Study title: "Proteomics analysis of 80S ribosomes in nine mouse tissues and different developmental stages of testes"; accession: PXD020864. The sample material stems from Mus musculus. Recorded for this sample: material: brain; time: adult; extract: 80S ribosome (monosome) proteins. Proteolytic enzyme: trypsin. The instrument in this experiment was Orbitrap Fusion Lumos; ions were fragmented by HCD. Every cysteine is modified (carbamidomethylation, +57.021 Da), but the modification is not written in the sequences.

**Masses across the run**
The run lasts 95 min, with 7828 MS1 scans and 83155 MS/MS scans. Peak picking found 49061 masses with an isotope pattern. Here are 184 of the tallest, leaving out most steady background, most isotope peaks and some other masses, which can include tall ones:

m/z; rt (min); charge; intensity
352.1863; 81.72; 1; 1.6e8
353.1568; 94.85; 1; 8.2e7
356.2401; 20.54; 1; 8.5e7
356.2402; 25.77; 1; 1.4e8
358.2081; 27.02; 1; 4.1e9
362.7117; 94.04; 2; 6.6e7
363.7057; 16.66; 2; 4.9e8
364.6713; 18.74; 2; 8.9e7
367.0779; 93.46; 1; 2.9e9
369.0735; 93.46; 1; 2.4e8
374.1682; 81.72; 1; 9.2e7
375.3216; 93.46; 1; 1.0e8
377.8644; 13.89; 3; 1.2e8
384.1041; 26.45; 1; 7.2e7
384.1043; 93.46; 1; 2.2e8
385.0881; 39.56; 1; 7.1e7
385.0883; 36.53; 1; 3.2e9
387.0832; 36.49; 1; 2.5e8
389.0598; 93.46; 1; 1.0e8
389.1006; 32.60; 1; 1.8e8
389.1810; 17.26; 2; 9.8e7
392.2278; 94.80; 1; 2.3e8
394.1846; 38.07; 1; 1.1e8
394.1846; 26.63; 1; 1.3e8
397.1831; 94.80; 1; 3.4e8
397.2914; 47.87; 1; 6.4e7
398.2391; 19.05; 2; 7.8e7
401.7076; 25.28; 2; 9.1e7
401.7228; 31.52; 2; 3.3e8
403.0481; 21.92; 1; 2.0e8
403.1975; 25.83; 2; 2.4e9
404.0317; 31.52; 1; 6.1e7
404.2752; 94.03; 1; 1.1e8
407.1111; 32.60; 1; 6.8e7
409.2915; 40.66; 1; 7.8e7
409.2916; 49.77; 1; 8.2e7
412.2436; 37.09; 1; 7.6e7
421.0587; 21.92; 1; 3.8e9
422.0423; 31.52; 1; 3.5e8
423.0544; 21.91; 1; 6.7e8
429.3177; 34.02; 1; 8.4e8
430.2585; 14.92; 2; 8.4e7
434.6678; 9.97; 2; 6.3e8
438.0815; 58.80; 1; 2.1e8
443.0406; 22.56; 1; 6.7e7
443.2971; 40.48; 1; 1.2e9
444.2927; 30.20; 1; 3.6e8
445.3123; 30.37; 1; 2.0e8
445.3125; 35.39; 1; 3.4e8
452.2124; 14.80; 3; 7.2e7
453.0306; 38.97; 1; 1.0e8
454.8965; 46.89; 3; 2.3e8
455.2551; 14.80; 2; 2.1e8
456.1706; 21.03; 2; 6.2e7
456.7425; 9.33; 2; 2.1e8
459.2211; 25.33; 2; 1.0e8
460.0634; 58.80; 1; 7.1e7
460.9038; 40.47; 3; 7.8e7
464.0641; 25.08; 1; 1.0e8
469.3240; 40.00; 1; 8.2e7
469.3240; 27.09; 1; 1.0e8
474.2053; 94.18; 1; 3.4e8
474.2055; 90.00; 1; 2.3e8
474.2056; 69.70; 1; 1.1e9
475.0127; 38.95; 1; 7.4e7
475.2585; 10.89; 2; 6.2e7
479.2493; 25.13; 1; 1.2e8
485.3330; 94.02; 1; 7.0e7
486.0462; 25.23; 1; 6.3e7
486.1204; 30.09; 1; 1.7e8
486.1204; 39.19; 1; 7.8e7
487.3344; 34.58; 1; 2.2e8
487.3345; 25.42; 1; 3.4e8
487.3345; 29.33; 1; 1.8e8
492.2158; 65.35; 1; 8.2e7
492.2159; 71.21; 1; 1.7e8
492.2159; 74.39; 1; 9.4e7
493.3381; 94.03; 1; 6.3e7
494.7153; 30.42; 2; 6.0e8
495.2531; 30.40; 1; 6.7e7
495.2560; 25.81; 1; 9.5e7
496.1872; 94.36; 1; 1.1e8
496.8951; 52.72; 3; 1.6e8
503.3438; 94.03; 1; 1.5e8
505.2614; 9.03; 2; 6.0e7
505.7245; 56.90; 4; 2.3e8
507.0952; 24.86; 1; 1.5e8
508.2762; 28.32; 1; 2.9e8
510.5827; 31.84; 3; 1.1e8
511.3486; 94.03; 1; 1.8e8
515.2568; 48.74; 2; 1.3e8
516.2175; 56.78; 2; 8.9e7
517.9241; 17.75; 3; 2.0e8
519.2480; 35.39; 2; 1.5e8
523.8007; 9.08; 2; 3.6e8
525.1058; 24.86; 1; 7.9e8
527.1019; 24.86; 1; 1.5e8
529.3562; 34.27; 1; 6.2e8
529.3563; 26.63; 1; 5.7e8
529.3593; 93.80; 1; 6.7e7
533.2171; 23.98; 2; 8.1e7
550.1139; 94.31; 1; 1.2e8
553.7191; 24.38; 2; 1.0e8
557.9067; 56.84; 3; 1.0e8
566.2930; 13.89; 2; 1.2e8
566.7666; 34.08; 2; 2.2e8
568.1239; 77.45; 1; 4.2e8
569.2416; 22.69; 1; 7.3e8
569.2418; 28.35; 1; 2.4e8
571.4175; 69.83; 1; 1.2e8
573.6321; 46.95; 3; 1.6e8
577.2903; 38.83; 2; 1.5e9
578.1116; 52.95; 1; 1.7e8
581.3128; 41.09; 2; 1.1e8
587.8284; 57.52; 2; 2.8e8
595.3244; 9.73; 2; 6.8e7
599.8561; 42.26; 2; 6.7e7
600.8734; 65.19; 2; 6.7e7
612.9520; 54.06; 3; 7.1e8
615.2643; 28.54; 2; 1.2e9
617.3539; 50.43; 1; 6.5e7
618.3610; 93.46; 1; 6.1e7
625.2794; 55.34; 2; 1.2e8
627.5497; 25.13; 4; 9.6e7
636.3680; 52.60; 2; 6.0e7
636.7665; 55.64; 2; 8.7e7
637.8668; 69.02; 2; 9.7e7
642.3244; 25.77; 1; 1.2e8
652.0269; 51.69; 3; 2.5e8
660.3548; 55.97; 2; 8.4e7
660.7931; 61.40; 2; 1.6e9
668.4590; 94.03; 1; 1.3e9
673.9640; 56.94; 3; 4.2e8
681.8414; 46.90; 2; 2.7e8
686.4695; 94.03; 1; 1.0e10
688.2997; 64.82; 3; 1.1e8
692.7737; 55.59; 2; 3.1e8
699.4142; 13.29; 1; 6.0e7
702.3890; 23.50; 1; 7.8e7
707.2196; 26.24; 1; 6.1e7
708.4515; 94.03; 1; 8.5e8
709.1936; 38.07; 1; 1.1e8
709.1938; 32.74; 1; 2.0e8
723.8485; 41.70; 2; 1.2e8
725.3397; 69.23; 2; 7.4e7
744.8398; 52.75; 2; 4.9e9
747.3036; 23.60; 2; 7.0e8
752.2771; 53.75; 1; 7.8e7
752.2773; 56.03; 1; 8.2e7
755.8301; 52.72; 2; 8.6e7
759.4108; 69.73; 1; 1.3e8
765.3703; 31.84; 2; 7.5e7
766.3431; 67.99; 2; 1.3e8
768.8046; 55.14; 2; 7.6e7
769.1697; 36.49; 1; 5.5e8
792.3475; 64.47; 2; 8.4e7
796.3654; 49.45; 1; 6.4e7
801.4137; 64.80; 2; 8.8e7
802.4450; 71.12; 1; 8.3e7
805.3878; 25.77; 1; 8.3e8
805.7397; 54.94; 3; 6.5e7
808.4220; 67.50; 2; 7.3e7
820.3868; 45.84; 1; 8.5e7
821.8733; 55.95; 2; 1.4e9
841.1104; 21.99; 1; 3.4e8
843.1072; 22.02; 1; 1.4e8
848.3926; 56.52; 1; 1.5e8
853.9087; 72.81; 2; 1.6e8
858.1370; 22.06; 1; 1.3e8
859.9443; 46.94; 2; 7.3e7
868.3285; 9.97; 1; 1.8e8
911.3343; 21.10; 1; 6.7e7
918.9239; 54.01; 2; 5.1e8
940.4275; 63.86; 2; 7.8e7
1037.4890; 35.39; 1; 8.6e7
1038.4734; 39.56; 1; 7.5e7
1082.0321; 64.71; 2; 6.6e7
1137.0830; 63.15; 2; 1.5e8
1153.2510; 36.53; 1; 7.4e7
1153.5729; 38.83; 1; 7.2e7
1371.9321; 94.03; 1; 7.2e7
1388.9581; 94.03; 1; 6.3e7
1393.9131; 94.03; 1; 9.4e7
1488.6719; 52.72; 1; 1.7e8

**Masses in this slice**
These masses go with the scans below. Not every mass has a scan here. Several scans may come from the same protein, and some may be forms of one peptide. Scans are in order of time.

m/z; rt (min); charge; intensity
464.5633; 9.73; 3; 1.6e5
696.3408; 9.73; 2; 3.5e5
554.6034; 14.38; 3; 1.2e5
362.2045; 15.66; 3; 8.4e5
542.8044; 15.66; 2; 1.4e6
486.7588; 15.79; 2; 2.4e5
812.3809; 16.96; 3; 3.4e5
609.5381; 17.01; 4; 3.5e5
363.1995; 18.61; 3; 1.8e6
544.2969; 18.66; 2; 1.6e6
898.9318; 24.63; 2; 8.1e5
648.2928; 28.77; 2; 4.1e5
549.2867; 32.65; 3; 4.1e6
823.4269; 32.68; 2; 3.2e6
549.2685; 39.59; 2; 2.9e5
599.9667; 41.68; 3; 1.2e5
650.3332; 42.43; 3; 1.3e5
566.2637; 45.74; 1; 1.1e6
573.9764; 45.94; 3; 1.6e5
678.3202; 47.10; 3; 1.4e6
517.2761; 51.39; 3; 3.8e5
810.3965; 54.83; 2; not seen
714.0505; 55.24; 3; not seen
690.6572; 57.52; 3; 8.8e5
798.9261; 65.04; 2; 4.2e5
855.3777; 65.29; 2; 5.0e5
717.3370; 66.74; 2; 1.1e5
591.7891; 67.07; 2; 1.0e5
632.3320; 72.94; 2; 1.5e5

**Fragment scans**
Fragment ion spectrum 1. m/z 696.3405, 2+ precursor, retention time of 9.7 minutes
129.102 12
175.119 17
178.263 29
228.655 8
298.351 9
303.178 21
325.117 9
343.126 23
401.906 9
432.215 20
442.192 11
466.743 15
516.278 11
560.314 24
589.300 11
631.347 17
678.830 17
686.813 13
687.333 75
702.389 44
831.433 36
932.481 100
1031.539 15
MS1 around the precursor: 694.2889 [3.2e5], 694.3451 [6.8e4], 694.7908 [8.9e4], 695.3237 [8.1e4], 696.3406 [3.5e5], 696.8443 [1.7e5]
Ions assigned: 175.119 is y1, 303.178 is y2, 343.126 is b4-H2O, 432.215 is y3, 442.192 is b5-H2O, 466.743 is y8²⁺, 516.278 is y9²⁺, 560.314 is y4, 631.347 is y5, 687.333 is precursor-H2O²⁺, 702.389 is y6, 831.433 is y7, 932.481 is y8, 1031.539 is y9
Putative IDs:
1. EGSSVTEAAKEQR (confident, 99%)
Protein: Band 4.1-like protein 3 (Epb41l3, Q9WV92)

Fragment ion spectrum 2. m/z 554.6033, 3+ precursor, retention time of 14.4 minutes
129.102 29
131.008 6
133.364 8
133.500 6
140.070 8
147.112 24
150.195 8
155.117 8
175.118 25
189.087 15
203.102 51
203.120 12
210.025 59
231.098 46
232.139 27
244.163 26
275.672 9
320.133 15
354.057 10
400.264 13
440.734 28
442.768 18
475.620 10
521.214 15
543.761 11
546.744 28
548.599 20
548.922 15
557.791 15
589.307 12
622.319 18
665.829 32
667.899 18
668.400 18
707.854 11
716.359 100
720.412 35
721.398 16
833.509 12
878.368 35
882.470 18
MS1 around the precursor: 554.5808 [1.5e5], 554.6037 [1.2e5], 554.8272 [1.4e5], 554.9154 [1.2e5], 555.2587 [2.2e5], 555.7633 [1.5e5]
Ions assigned: 175.118 is y1, 189.087 is TS internal, 203.102 is a2, 231.098 is b2, 400.264 is y3, 442.768 is y8²⁺, 548.599 is precursor-H2O³⁺, 548.922 is precursor-NH3³⁺, 557.791 is y10²⁺, 622.319 is y11²⁺, 665.829 is y12²⁺, 707.854 is y13-NH3²⁺, 716.359 is y13²⁺
Putative IDs:
1. TETSEDDLGDKAPKR (confident, 99%)
Protein: Receptor expression-enhancing protein 2 (Reep2, Q8VCD6)

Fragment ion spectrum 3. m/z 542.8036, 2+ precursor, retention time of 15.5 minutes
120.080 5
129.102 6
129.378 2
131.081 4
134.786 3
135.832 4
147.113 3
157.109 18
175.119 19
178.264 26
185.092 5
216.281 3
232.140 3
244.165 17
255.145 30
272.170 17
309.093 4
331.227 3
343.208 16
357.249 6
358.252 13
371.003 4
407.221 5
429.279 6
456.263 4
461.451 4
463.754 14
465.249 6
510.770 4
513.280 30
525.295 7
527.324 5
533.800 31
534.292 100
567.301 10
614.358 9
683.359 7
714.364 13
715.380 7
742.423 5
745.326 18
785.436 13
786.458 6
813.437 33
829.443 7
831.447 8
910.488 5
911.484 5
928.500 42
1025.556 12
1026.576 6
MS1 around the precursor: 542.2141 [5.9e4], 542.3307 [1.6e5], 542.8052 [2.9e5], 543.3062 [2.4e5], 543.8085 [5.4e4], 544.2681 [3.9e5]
Ions assigned: 120.080 is immonium F, 157.109 is y1-H2O, 175.119 is y1, 255.145 is y2-NH3, 272.170 is y2, 407.221 is b7²⁺, 533.800 is precursor-H2O²⁺, 534.292 is precursor-NH3²⁺, 567.301 is b5, 714.364 is b6, 785.436 is a7, 813.437 is b7, 831.447 is y7, 910.488 is b8, 928.500 is y8
Putative IDs:
1. RPANQFVPR (confident, 99%)
Protein: Casein kinase II subunit beta (Csnk2b, P67871)

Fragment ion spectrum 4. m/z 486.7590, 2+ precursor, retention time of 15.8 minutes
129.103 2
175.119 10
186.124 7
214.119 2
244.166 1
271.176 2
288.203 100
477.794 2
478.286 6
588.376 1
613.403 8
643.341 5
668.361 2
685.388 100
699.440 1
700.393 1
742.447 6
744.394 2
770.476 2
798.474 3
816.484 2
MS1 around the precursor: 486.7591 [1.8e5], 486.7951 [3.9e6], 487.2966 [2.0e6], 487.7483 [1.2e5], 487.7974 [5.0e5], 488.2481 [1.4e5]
Ions assigned: 175.119 is y1, 214.119 is b4²⁺, 271.176 is y2-NH3, 288.203 is y2, 643.341 is y5, 744.394 is y6
Putative IDs:
1. [+43.0058]-GKTPEEIR (likely, 75%)
2. GK[+43.0058]TPEEIR (unlikely, 5%)
Positional isomers that this scan does not fully resolve.
Protein: S-phase kinase-associated protein 1 (Skp1, Q9WTX5)

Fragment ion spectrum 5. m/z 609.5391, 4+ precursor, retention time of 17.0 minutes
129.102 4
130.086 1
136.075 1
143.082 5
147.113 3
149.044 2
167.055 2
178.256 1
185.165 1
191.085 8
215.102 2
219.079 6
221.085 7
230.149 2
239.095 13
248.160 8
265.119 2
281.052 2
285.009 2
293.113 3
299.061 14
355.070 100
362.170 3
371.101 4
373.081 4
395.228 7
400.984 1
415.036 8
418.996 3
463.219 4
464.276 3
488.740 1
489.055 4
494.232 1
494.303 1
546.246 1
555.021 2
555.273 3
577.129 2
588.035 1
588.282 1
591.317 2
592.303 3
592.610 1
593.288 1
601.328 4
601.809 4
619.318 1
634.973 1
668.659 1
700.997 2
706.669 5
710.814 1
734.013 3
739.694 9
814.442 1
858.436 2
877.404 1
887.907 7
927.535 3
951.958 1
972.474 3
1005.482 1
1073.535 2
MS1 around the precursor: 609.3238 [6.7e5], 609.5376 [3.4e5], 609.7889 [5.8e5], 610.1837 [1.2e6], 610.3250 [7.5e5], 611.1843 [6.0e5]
Ions assigned: 129.102 is y1-H2O, 130.086 is y1-NH3, 147.113 is y1, 191.085 is a2, 219.079 is b2, 488.740 is y8²⁺, 546.246 is y9²⁺, 555.021 is y19⁴⁺, 555.273 is y19⁴⁺ isotope, 634.973 is y16³⁺, 668.659 is y17³⁺, 706.669 is y18³⁺, 710.814 is y12²⁺, 739.694 is y19³⁺, 887.907 is y15²⁺, 951.958 is y16²⁺
Putative IDs:
1. SMVNTKPEKAEEDSEEAREQK (probable, 90%)
Protein: Hsp90 co-chaperone Cdc37 (Cdc37, Q61081)

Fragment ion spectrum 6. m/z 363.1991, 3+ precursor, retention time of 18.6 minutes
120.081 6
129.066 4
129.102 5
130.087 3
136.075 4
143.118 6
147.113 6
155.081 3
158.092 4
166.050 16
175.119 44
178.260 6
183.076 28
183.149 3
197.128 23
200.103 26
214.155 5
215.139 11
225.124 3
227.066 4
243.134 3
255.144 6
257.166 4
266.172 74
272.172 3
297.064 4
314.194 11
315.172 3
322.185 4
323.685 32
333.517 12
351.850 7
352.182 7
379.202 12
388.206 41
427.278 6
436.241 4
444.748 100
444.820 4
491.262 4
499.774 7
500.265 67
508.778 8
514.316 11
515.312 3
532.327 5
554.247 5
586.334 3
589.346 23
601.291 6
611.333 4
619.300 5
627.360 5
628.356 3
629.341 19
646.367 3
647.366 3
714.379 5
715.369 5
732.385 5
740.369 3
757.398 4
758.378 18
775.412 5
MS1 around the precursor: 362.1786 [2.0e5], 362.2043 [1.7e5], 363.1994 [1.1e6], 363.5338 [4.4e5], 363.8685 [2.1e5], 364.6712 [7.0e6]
Ions assigned: 158.092 is y1-NH3, 175.119 is y1, 183.076 is b2-NH3, 200.103 is b2, 215.139 is IE-CO internal, 225.124 is IE-H2O internal, 243.134 is IE internal, 257.166 is y4-H2O²⁺, 266.172 is y4²⁺, 314.194 is y2-NH3, 315.172 is y5-NH3²⁺, 323.685 is y5²⁺, 379.202 is y6-H2O²⁺, 388.206 is y6²⁺, 427.278 is y3-NH3, 444.748 is y7²⁺, 499.774 is y8-H2O²⁺, 500.265 is y8-NH3²⁺, 508.778 is y8²⁺, 628.356 is y5-H2O, 629.341 is y5-NH3, 646.367 is y5, 757.398 is y6-H2O, 758.378 is y6-NH3, 775.412 is y6
Putative IDs:
1. AQIEDSLRR (confident, 99%)
Protein: Coiled-coil domain-containing protein 124 (Ccdc124, Q9D8X2)

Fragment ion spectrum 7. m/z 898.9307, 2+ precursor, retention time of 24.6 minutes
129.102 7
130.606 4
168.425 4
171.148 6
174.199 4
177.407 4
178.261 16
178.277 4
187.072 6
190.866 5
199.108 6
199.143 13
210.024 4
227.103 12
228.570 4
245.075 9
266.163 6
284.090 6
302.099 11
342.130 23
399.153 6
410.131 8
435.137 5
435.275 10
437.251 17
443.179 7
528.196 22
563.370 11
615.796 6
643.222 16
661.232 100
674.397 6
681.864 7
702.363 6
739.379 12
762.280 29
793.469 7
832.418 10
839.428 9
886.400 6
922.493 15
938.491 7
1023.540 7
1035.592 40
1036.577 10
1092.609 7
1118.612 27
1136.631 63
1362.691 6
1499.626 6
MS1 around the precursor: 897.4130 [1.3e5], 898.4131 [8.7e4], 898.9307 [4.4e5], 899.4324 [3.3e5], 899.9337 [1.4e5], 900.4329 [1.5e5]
Ions assigned: 171.148 is a2, 187.072 is GE internal, 199.108 is TP internal, 199.143 is b2, 227.103 is PE internal, 245.075 is y2-H2O, 266.163 is HK internal, 302.099 is y3-H2O, 342.130 is PED internal, 399.153 is PEDG internal, 435.137 is y4, 435.275 is b4, 443.179 is TPED internal, 528.196 is PEDGE internal, 563.370 is b5, 643.222 is y6-H2O, 661.232 is y6, 674.397 is b6-H2O, 681.864 is b12²⁺, 739.379 is b13²⁺, 762.280 is y7, 793.469 is b7, 832.418 is b15²⁺, 922.493 is b8, 1035.592 is b9, 1118.612 is b10-H2O, 1136.631 is b10, 1499.626 is y13
Putative IDs:
1. VVVHKETEITPEDGED (confident, 99%)
Protein: Band 4.1-like protein 3 (Epb41l3, Q9WV92)

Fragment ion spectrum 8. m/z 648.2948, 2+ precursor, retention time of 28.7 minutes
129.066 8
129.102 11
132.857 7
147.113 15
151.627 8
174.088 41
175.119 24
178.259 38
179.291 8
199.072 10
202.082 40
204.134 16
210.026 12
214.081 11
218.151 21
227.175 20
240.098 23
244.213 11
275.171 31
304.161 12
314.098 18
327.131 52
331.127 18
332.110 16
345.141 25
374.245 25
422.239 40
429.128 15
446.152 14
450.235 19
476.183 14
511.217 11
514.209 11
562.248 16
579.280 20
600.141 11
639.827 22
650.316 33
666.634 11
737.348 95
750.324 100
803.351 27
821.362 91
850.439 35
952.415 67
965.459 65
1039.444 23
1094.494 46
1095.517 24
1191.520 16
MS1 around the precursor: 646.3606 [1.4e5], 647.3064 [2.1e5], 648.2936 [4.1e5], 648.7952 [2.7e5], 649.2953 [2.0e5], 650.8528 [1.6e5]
Ions assigned: 129.102 is y1-H2O, 147.113 is y1, 174.088 is a2, 202.082 is b2, 218.151 is y2, 314.098 is b3-NH3, 331.127 is b3, 332.110 is SED internal, 429.128 is b4-NH3, 446.152 is b4, 450.235 is y4, 562.248 is y5-NH3, 579.280 is y5, 650.316 is y6, 737.348 is y7, 850.439 is y8, 965.459 is y9, 1094.494 is y10
Putative IDs:
1. NSEDLSAETMAK (confident, 99%)
Protein: Protein phosphatase methylesterase 1 (Ppme1, Q8BVQ5)

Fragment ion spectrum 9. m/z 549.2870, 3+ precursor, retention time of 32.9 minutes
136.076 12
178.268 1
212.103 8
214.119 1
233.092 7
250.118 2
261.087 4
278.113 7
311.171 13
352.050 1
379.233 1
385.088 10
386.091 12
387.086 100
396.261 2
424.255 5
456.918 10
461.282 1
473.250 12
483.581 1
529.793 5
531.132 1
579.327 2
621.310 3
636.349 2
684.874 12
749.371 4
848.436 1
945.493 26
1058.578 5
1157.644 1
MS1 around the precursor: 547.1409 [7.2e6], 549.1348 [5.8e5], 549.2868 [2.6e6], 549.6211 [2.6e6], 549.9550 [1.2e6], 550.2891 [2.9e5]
Ions assigned: 136.076 is immonium Y, 250.118 is a2, 261.087 is b2-NH3, 278.113 is b2, 311.171 is PNV internal, 424.255 is PNVL internal, 456.918 is y12³⁺, 461.282 is y4, 473.250 is y8²⁺, 529.793 is y9²⁺, 579.327 is y10²⁺, 621.310 is y5, 636.349 is y11²⁺, 684.874 is y12²⁺, 749.371 is y6, 848.436 is y7, 945.493 is y8, 1058.578 is y9, 1157.644 is y10
Putative IDs:
1. YNPNVLPVQCTGKR (confident, 99%)
Protein: Sodium/potassium-transporting ATPase subunit beta-1 (Atp1b1, P14094)

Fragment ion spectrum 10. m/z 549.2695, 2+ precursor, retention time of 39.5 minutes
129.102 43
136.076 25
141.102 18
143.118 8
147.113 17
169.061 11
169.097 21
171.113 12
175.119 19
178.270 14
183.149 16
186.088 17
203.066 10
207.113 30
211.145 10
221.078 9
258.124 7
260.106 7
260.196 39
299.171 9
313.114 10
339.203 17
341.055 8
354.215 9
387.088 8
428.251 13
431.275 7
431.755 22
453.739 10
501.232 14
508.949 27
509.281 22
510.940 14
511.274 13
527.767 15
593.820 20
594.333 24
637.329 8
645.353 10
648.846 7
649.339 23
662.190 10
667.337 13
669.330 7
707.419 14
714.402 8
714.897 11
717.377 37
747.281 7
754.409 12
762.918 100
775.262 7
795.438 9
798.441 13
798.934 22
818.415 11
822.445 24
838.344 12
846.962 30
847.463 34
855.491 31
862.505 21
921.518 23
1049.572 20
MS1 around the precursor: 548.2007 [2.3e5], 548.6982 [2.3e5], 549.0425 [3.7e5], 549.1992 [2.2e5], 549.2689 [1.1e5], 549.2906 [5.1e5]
Ions assigned: 129.102 is y1-H2O, 136.076 is immonium Y, 147.113 is y1, 260.196 is y2, 453.739 is y7-NH3²⁺, 667.337 is y5, 795.438 is y6, 838.344 is b6
Putative IDs:
1. [+43.0058]-MQKYEDIK (unlikely, 35%)
Protein: Neuronal membrane glycoprotein M6-a (Gpm6a, P35802), if the peptide is right

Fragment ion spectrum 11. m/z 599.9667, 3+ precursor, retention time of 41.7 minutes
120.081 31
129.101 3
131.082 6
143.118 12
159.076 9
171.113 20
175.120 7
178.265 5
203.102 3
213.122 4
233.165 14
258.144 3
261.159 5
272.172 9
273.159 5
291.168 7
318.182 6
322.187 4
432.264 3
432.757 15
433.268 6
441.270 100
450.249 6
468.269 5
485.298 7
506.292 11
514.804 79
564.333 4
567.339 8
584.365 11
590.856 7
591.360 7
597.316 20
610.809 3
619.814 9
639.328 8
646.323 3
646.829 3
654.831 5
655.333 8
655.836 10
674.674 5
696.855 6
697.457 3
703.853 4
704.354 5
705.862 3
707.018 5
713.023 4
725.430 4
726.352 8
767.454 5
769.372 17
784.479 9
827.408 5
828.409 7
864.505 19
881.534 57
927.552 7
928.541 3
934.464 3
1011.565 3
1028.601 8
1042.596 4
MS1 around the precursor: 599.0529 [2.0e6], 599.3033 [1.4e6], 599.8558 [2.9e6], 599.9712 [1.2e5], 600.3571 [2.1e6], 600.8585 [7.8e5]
Ions assigned: 120.081 is immonium F, 129.101 is y1-H2O, 233.165 is a2, 261.159 is b2, 273.159 is y3-H2O, 291.168 is y3, 639.328 is y13²⁺, 703.853 is y14²⁺, 704.354 is y14²⁺ isotope, 769.372 is y15²⁺, 934.464 is y9
Putative IDs:
1. FIMESGAKGCEVVVSGK (probable, 90%)
Protein: Small ribosomal subunit protein uS3 (Rps3, P62908)

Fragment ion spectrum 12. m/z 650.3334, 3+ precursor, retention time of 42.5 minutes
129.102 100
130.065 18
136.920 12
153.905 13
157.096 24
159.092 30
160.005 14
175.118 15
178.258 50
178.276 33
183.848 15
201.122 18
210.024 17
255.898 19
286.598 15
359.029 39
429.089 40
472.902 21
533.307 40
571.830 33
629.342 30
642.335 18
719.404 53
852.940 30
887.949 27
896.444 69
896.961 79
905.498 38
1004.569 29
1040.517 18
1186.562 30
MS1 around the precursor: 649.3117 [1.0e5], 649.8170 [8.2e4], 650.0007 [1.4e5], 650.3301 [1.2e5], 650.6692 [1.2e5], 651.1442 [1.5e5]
Ions assigned: 129.102 is a2, 157.096 is b2, 159.092 is immonium W, 175.118 is y1, 201.122 is TV internal, 533.307 is y5, 719.404 is y7, 852.940 is y16²⁺, 887.949 is y17-NH3²⁺, 896.444 is y17²⁺, 905.498 is y8, 1004.569 is y9
Putative IDs:
1. GVSSGQENGKVWSVASTVR at M+1 (probable, 90%)
Protein: Cell adhesion molecule 4 (Cadm4, Q8R464)

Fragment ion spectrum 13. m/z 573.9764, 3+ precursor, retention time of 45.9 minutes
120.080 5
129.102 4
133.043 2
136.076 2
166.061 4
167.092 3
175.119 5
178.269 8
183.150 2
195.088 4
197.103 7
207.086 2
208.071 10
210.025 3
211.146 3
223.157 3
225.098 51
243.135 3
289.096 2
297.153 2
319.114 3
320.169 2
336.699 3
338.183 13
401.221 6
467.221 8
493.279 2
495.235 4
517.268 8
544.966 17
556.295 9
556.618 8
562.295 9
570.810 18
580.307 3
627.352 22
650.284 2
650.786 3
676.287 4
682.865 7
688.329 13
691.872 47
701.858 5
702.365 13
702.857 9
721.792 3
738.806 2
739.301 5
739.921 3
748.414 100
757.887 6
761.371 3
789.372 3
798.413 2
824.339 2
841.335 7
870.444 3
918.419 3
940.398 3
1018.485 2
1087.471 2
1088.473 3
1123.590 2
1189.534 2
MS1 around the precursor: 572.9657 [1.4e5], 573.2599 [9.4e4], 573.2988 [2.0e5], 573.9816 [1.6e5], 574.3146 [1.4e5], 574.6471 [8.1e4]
Ions assigned: 175.119 is y1, 183.150 is LP-CO internal, 197.103 is a2, 207.086 is b2-H2O, 211.146 is LP internal, 225.098 is b2, 243.135 is LE internal, 320.169 is b3-H2O, 336.699 is y5²⁺, 338.183 is b3, 401.221 is y6²⁺, 467.221 is b4, 493.279 is HLEL internal, 544.966 is y13³⁺, 562.295 is b5-H2O, 570.810 is y9²⁺, 580.307 is b5, 627.352 is y10²⁺, 682.865 is y11-H2O²⁺, 691.872 is y11²⁺, 748.414 is y12²⁺, 1123.590 is y9-NH3
Putative IDs:
1. SHLELPLEENLNRR (confident, 99%)
Protein: Coiled-coil domain-containing protein 124 (Ccdc124, Q9D8X2)

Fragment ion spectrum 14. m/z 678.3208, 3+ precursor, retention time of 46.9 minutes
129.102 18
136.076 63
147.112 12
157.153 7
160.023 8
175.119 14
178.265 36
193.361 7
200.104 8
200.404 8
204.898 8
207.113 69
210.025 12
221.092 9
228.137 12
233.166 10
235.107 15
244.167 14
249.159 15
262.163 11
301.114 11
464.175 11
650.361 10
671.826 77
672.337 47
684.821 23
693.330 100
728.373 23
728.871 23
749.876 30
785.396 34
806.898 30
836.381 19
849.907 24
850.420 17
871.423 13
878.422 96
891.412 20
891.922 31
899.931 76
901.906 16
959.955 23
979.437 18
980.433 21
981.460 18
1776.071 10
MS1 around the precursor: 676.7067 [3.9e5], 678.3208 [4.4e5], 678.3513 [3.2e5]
Ions assigned: 136.076 is immonium Y, 175.119 is y1, 207.113 is a2, 235.107 is b2, 301.114 is GEN internal, 684.821 is y11-NH3²⁺, 693.330 is y11²⁺, 749.876 is y12²⁺, 806.898 is y13²⁺, 871.423 is y14²⁺, 891.412 is y15-NH3²⁺, 899.931 is y15²⁺, 981.460 is y16²⁺
Putative IDs:
1. AYGENIGYSEK[+43.0058]DRFQGR (unlikely, 20%)
2. [+43.0058]-AYGENIGYSEKDRFQGR (unlikely, 10%)
Positional isomers that this scan does not fully resolve.
Protein: Sodium/potassium-transporting ATPase subunit beta-1 (Atp1b1, P14094), if the peptide is right

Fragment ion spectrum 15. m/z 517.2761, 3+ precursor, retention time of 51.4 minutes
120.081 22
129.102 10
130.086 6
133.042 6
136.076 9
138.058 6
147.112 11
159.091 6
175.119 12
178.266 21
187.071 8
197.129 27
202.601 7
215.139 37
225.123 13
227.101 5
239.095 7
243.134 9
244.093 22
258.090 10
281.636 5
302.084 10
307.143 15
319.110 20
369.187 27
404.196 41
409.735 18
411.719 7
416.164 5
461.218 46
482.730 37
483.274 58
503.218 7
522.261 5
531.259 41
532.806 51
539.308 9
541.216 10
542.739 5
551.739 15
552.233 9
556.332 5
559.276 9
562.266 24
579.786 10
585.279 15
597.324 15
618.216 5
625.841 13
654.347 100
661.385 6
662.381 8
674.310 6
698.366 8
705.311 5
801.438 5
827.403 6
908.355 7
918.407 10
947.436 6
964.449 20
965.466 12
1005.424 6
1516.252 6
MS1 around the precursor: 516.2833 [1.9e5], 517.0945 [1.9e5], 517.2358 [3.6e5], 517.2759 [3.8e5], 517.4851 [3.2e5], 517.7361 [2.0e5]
Ions assigned: 120.081 is immonium F, 136.076 is immonium Y, 175.119 is y1, 215.139 is a2, 225.123 is b2-H2O, 243.134 is b2, 244.093 is GGE internal, 409.735 is y7²⁺, 483.274 is y8²⁺, 532.806 is y9²⁺, 539.308 is y5-NH3, 556.332 is y5, 597.324 is y10²⁺, 625.841 is y11²⁺, 654.347 is y12²⁺, 801.438 is y7-NH3
Putative IDs:
1. ELGGEVFYVGPARR (confident, 99%)
Protein: Neurocan core protein (Ncan, P55066)

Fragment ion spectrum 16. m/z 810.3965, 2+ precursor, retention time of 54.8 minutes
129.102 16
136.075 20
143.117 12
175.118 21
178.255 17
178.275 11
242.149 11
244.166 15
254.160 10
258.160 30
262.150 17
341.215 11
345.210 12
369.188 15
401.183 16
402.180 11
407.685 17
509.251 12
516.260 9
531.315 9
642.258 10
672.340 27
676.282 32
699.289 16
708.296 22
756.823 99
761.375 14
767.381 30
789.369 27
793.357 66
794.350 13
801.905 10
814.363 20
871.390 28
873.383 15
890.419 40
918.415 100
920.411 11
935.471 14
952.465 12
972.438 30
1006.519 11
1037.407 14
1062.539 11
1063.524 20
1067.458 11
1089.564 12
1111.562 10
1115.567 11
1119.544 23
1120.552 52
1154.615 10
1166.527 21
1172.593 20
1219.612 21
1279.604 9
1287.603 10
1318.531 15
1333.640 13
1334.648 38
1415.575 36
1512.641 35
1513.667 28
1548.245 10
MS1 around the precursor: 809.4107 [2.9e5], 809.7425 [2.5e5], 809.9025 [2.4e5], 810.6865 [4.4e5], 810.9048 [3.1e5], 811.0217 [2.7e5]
Ions assigned: 136.075 is immonium Y, 175.118 is y1, 258.160 is a2, 401.183 is b3, 918.415 is y8-NH3, 935.471 is y8, 1006.519 is y9, 1063.524 is y10, 1120.552 is y11, 1219.612 is y12, 1334.648 is y13
Putative IDs:
1. WVDVGGAYVGPTQN[+0.9840]R (possible, 50%)
2. WVDVGGAYVGPTQ[+0.9840]NR (unlikely, 10%)
Positional isomers that this scan does not fully resolve.
Protein: Amine oxidase [flavin-containing] A (Maoa, Q64133), if the peptide is right

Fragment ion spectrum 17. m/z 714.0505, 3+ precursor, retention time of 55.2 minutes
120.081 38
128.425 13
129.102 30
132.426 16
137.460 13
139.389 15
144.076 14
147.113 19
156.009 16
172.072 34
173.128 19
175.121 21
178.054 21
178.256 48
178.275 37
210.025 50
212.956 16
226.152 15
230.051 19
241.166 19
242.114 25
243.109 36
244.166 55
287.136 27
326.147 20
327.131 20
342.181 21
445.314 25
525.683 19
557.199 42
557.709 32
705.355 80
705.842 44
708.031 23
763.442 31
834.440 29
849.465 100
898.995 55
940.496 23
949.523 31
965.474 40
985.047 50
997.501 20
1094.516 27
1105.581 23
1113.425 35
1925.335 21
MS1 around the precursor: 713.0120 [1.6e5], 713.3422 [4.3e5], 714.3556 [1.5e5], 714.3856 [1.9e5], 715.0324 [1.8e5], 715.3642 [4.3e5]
Ions assigned: 129.102 is y1-H2O, 144.076 is a1, 147.113 is y1, 172.072 is b1, 243.109 is b2, 326.147 is b3-H2O, 327.131 is b3-NH3, 445.314 is y4, 763.442 is y14²⁺, 849.465 is y16²⁺, 898.995 is y17²⁺, 949.523 is y18²⁺, 985.047 is y19²⁺
Putative IDs:
1. [+43.0058]-QATVGDVNTDRPGLLDLKGK (possible, 40%)
Protein: Acyl-CoA-binding protein (Dbi, P31786), if the peptide is right

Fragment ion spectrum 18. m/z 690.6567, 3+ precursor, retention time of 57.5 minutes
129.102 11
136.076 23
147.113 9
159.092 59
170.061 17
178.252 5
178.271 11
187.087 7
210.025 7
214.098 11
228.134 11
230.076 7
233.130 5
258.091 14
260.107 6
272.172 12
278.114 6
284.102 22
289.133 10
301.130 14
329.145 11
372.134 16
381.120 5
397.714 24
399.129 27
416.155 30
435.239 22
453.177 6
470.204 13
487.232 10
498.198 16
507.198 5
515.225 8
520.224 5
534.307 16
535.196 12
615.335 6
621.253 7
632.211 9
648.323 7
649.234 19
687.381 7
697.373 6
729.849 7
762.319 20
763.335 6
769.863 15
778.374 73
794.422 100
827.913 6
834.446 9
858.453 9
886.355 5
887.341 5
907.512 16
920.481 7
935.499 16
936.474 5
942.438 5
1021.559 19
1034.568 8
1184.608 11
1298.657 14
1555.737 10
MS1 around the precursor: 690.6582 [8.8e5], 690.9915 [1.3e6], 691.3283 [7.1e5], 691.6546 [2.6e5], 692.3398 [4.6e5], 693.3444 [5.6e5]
Ions assigned: 129.102 is y1-H2O, 136.076 is immonium Y, 147.113 is y1, 159.092 is immonium W, 228.134 is NL internal, 230.076 is ND internal, 258.091 is PC internal, 260.107 is VC internal, 278.114 is NY internal, 284.102 is b2-NH3, 289.133 is CK internal, 301.130 is b2, 329.145 is NDV internal, 372.134 is PCN internal, 397.714 is y6²⁺, 399.129 is b3-NH3, 416.155 is b3, 435.239 is y3, 487.232 is a4, 498.198 is b4-NH3, 515.225 is b4, 520.224 is PYVC internal, 534.307 is y4, 535.196 is PCNY internal, 697.373 is y5, 729.849 is y11²⁺, 762.319 is PCNYNL internal, 769.863 is y12-NH3²⁺, 778.374 is y12²⁺, 794.422 is y6, 827.913 is y13²⁺, 886.355 is b7, 907.512 is y7, 942.438 is y15²⁺, 1021.559 is y8, 1184.608 is y9, 1298.657 is y10, 1555.737 is y12
Putative IDs:
1. WNDVPCNYNLPYVCKK (confident, 99%)
Protein: Neurocan core protein (Ncan, P55066)

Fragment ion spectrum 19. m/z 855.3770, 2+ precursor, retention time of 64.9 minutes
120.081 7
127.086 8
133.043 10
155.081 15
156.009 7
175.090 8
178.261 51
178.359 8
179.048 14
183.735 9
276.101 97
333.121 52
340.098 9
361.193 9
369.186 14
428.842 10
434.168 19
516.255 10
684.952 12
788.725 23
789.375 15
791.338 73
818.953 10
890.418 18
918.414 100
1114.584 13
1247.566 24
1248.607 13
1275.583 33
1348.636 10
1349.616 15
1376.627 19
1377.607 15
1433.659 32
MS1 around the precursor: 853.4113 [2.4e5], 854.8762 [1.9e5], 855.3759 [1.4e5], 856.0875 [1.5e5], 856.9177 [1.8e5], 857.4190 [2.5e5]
Ions assigned: 133.043 is immonium C(cam), 179.048 is y1, 1275.583 is y11, 1376.627 is y12, 1433.659 is y13
Putative IDs:
1. STSGTSCASPRGPQRC at M+1 (likely, 75%)
Protein: Actin filament associated protein 1-like 1 (Afap1l1, D6RD10), if the peptide is right

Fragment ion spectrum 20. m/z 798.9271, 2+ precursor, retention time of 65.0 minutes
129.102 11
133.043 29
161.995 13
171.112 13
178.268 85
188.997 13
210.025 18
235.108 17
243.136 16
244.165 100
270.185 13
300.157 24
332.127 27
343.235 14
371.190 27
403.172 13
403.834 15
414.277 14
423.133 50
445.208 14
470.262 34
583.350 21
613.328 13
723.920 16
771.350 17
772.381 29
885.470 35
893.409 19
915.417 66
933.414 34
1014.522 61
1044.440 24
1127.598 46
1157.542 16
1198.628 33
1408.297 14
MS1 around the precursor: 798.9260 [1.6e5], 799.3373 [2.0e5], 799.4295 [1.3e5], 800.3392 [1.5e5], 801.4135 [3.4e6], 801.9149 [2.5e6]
Ions assigned: 129.102 is a2, 171.112 is GL internal, 243.136 is LE internal, 244.165 is y2, 270.185 is b3, 300.157 is GLE internal, 343.235 is y3, 414.277 is y4, 470.262 is b5, 583.350 is b6, 772.381 is y8, 885.470 is y9, 1014.522 is y10, 1127.598 is y11, 1198.628 is y12
Putative IDs:
1. VGLEAIELDDGAAVPK (confident, 99%)
Protein: Synaptic vesicle 2-related protein (Svop, Q8BFT9)

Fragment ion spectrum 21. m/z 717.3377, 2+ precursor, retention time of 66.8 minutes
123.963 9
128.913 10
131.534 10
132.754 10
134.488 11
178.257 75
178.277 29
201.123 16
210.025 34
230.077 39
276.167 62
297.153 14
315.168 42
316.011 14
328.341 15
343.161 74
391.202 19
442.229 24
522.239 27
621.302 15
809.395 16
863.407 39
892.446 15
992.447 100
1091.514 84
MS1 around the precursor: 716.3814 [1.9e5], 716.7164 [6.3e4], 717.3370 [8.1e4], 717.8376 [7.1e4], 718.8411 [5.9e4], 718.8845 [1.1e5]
Ions assigned: 230.077 is b2, 276.167 is y2, 315.168 is a3, 343.161 is b3, 442.229 is b4, 522.239 is y4, 621.302 is y5, 863.407 is y7, 992.447 is y8, 1091.514 is y9
Putative IDs:
1. [+43.0058]-ADIVENQVMDTR (probable, 85%)
Protein: Glutathione S-transferase Mu 1 (Gstm1, P10649)

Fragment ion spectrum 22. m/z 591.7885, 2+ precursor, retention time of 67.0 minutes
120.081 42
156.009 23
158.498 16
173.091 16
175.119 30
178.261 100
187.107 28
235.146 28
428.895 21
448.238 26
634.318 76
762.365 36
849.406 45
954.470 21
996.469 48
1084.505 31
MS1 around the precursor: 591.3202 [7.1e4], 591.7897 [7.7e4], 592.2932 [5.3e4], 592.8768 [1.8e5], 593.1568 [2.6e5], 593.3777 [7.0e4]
Ions assigned: 120.081 is immonium F, 175.119 is y1, 187.107 is b2, 448.238 is y3, 634.318 is y4, 762.365 is y5, 849.406 is y6, 996.469 is y7
Putative IDs:
1. VSFSQWLCR (confident, 99%)
Protein: FAD-linked sulfhydryl oxidase ALR (Gfer, P56213)

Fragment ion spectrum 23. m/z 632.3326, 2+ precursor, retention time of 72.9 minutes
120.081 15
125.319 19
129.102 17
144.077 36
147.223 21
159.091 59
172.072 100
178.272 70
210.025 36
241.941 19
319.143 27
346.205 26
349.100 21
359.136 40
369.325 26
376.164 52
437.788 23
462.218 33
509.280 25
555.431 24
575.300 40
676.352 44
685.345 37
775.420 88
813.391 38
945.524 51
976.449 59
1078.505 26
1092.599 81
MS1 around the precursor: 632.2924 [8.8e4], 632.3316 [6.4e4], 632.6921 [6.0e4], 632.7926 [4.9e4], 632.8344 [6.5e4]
Ions assigned: 120.081 is immonium F, 129.102 is y1-H2O, 144.077 is a1, 172.072 is b1, 319.143 is b2, 359.136 is b3-NH3, 376.164 is b3, 462.218 is y4, 575.300 is y5, 676.352 is y6, 775.420 is y7, 945.524 is y9, 1092.599 is y10
Putative IDs:
1. [+43.0058]-QFGIVTIGEEK (probable, 90%)
Protein: Neuronal membrane glycoprotein M6-a (Gpm6a, P35802)

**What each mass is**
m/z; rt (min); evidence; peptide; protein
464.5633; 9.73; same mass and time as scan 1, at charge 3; EGSSVTEAAKEQR; Epb41l3
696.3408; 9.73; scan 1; EGSSVTEAAKEQR; Epb41l3
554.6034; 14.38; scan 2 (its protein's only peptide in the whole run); TETSEDDLGDKAPKR; Reep2 (rests on one peptide)
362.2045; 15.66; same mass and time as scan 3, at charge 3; RPANQFVPR; Csnk2b
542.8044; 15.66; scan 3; RPANQFVPR; Csnk2b
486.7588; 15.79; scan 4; [+43.0058]-GKTPEEIR (site uncertain); Skp1
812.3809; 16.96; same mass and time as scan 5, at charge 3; SMVNTKPEKAEEDSEEAREQK; Cdc37
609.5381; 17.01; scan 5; SMVNTKPEKAEEDSEEAREQK; Cdc37
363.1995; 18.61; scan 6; AQIEDSLRR; Ccdc124
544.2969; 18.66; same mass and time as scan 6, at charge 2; AQIEDSLRR; Ccdc124
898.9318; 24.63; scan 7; VVVHKETEITPEDGED; Epb41l3
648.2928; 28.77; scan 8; NSEDLSAETMAK; Ppme1
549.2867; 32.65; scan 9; YNPNVLPVQCTGKR; Atp1b1
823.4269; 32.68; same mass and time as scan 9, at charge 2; YNPNVLPVQCTGKR; Atp1b1
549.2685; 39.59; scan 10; [+43.0058]-MQKYEDIK (only a guess); Gpm6a, if the peptide is right
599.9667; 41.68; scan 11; FIMESGAKGCEVVVSGK; Rps3
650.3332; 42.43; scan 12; GVSSGQENGKVWSVASTVR at M+1; Cadm4
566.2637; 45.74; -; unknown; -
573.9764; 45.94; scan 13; SHLELPLEENLNRR; Ccdc124
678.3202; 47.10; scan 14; AYGENIGYSEK[+43.0058]DRFQGR (only a guess); Atp1b1, if the peptide is right
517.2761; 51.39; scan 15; ELGGEVFYVGPARR; Ncan
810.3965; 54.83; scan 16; WVDVGGAYVGPTQN[+0.9840]R (uncertain); Maoa, if the peptide is right
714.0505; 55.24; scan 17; [+43.0058]-QATVGDVNTDRPGLLDLKGK (only a guess); Dbi, if the peptide is right
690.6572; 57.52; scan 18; WNDVPCNYNLPYVCKK; Ncan
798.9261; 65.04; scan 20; VGLEAIELDDGAAVPK; Svop
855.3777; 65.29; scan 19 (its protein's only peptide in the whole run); STSGTSCASPRGPQRC at M+1 (uncertain); Afap1l1, if the peptide is right (rests on one peptide)
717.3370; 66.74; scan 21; [+43.0058]-ADIVENQVMDTR; Gstm1
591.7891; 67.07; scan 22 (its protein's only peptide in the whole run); VSFSQWLCR; Gfer (rests on one peptide)
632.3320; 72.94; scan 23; [+43.0058]-QFGIVTIGEEK; Gpm6a

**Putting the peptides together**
- Scans 1 and 7: 2 peptides of Band 4.1-like protein 3 (Epb41l3, Q9WV92). These scans cover residues 737-749 and 914-929 of its 929 residues.
- Scans 6 and 13: 2 peptides of Coiled-coil domain-containing protein 124 (Ccdc124, Q9D8X2). These scans cover residues 97-105 and 117-130 of its 217 residues.
- Scans 15 and 18: 2 peptides of Neurocan core protein (Ncan, P55066). These scans cover residues 256-269 and 1147-1162 of its 1268 residues.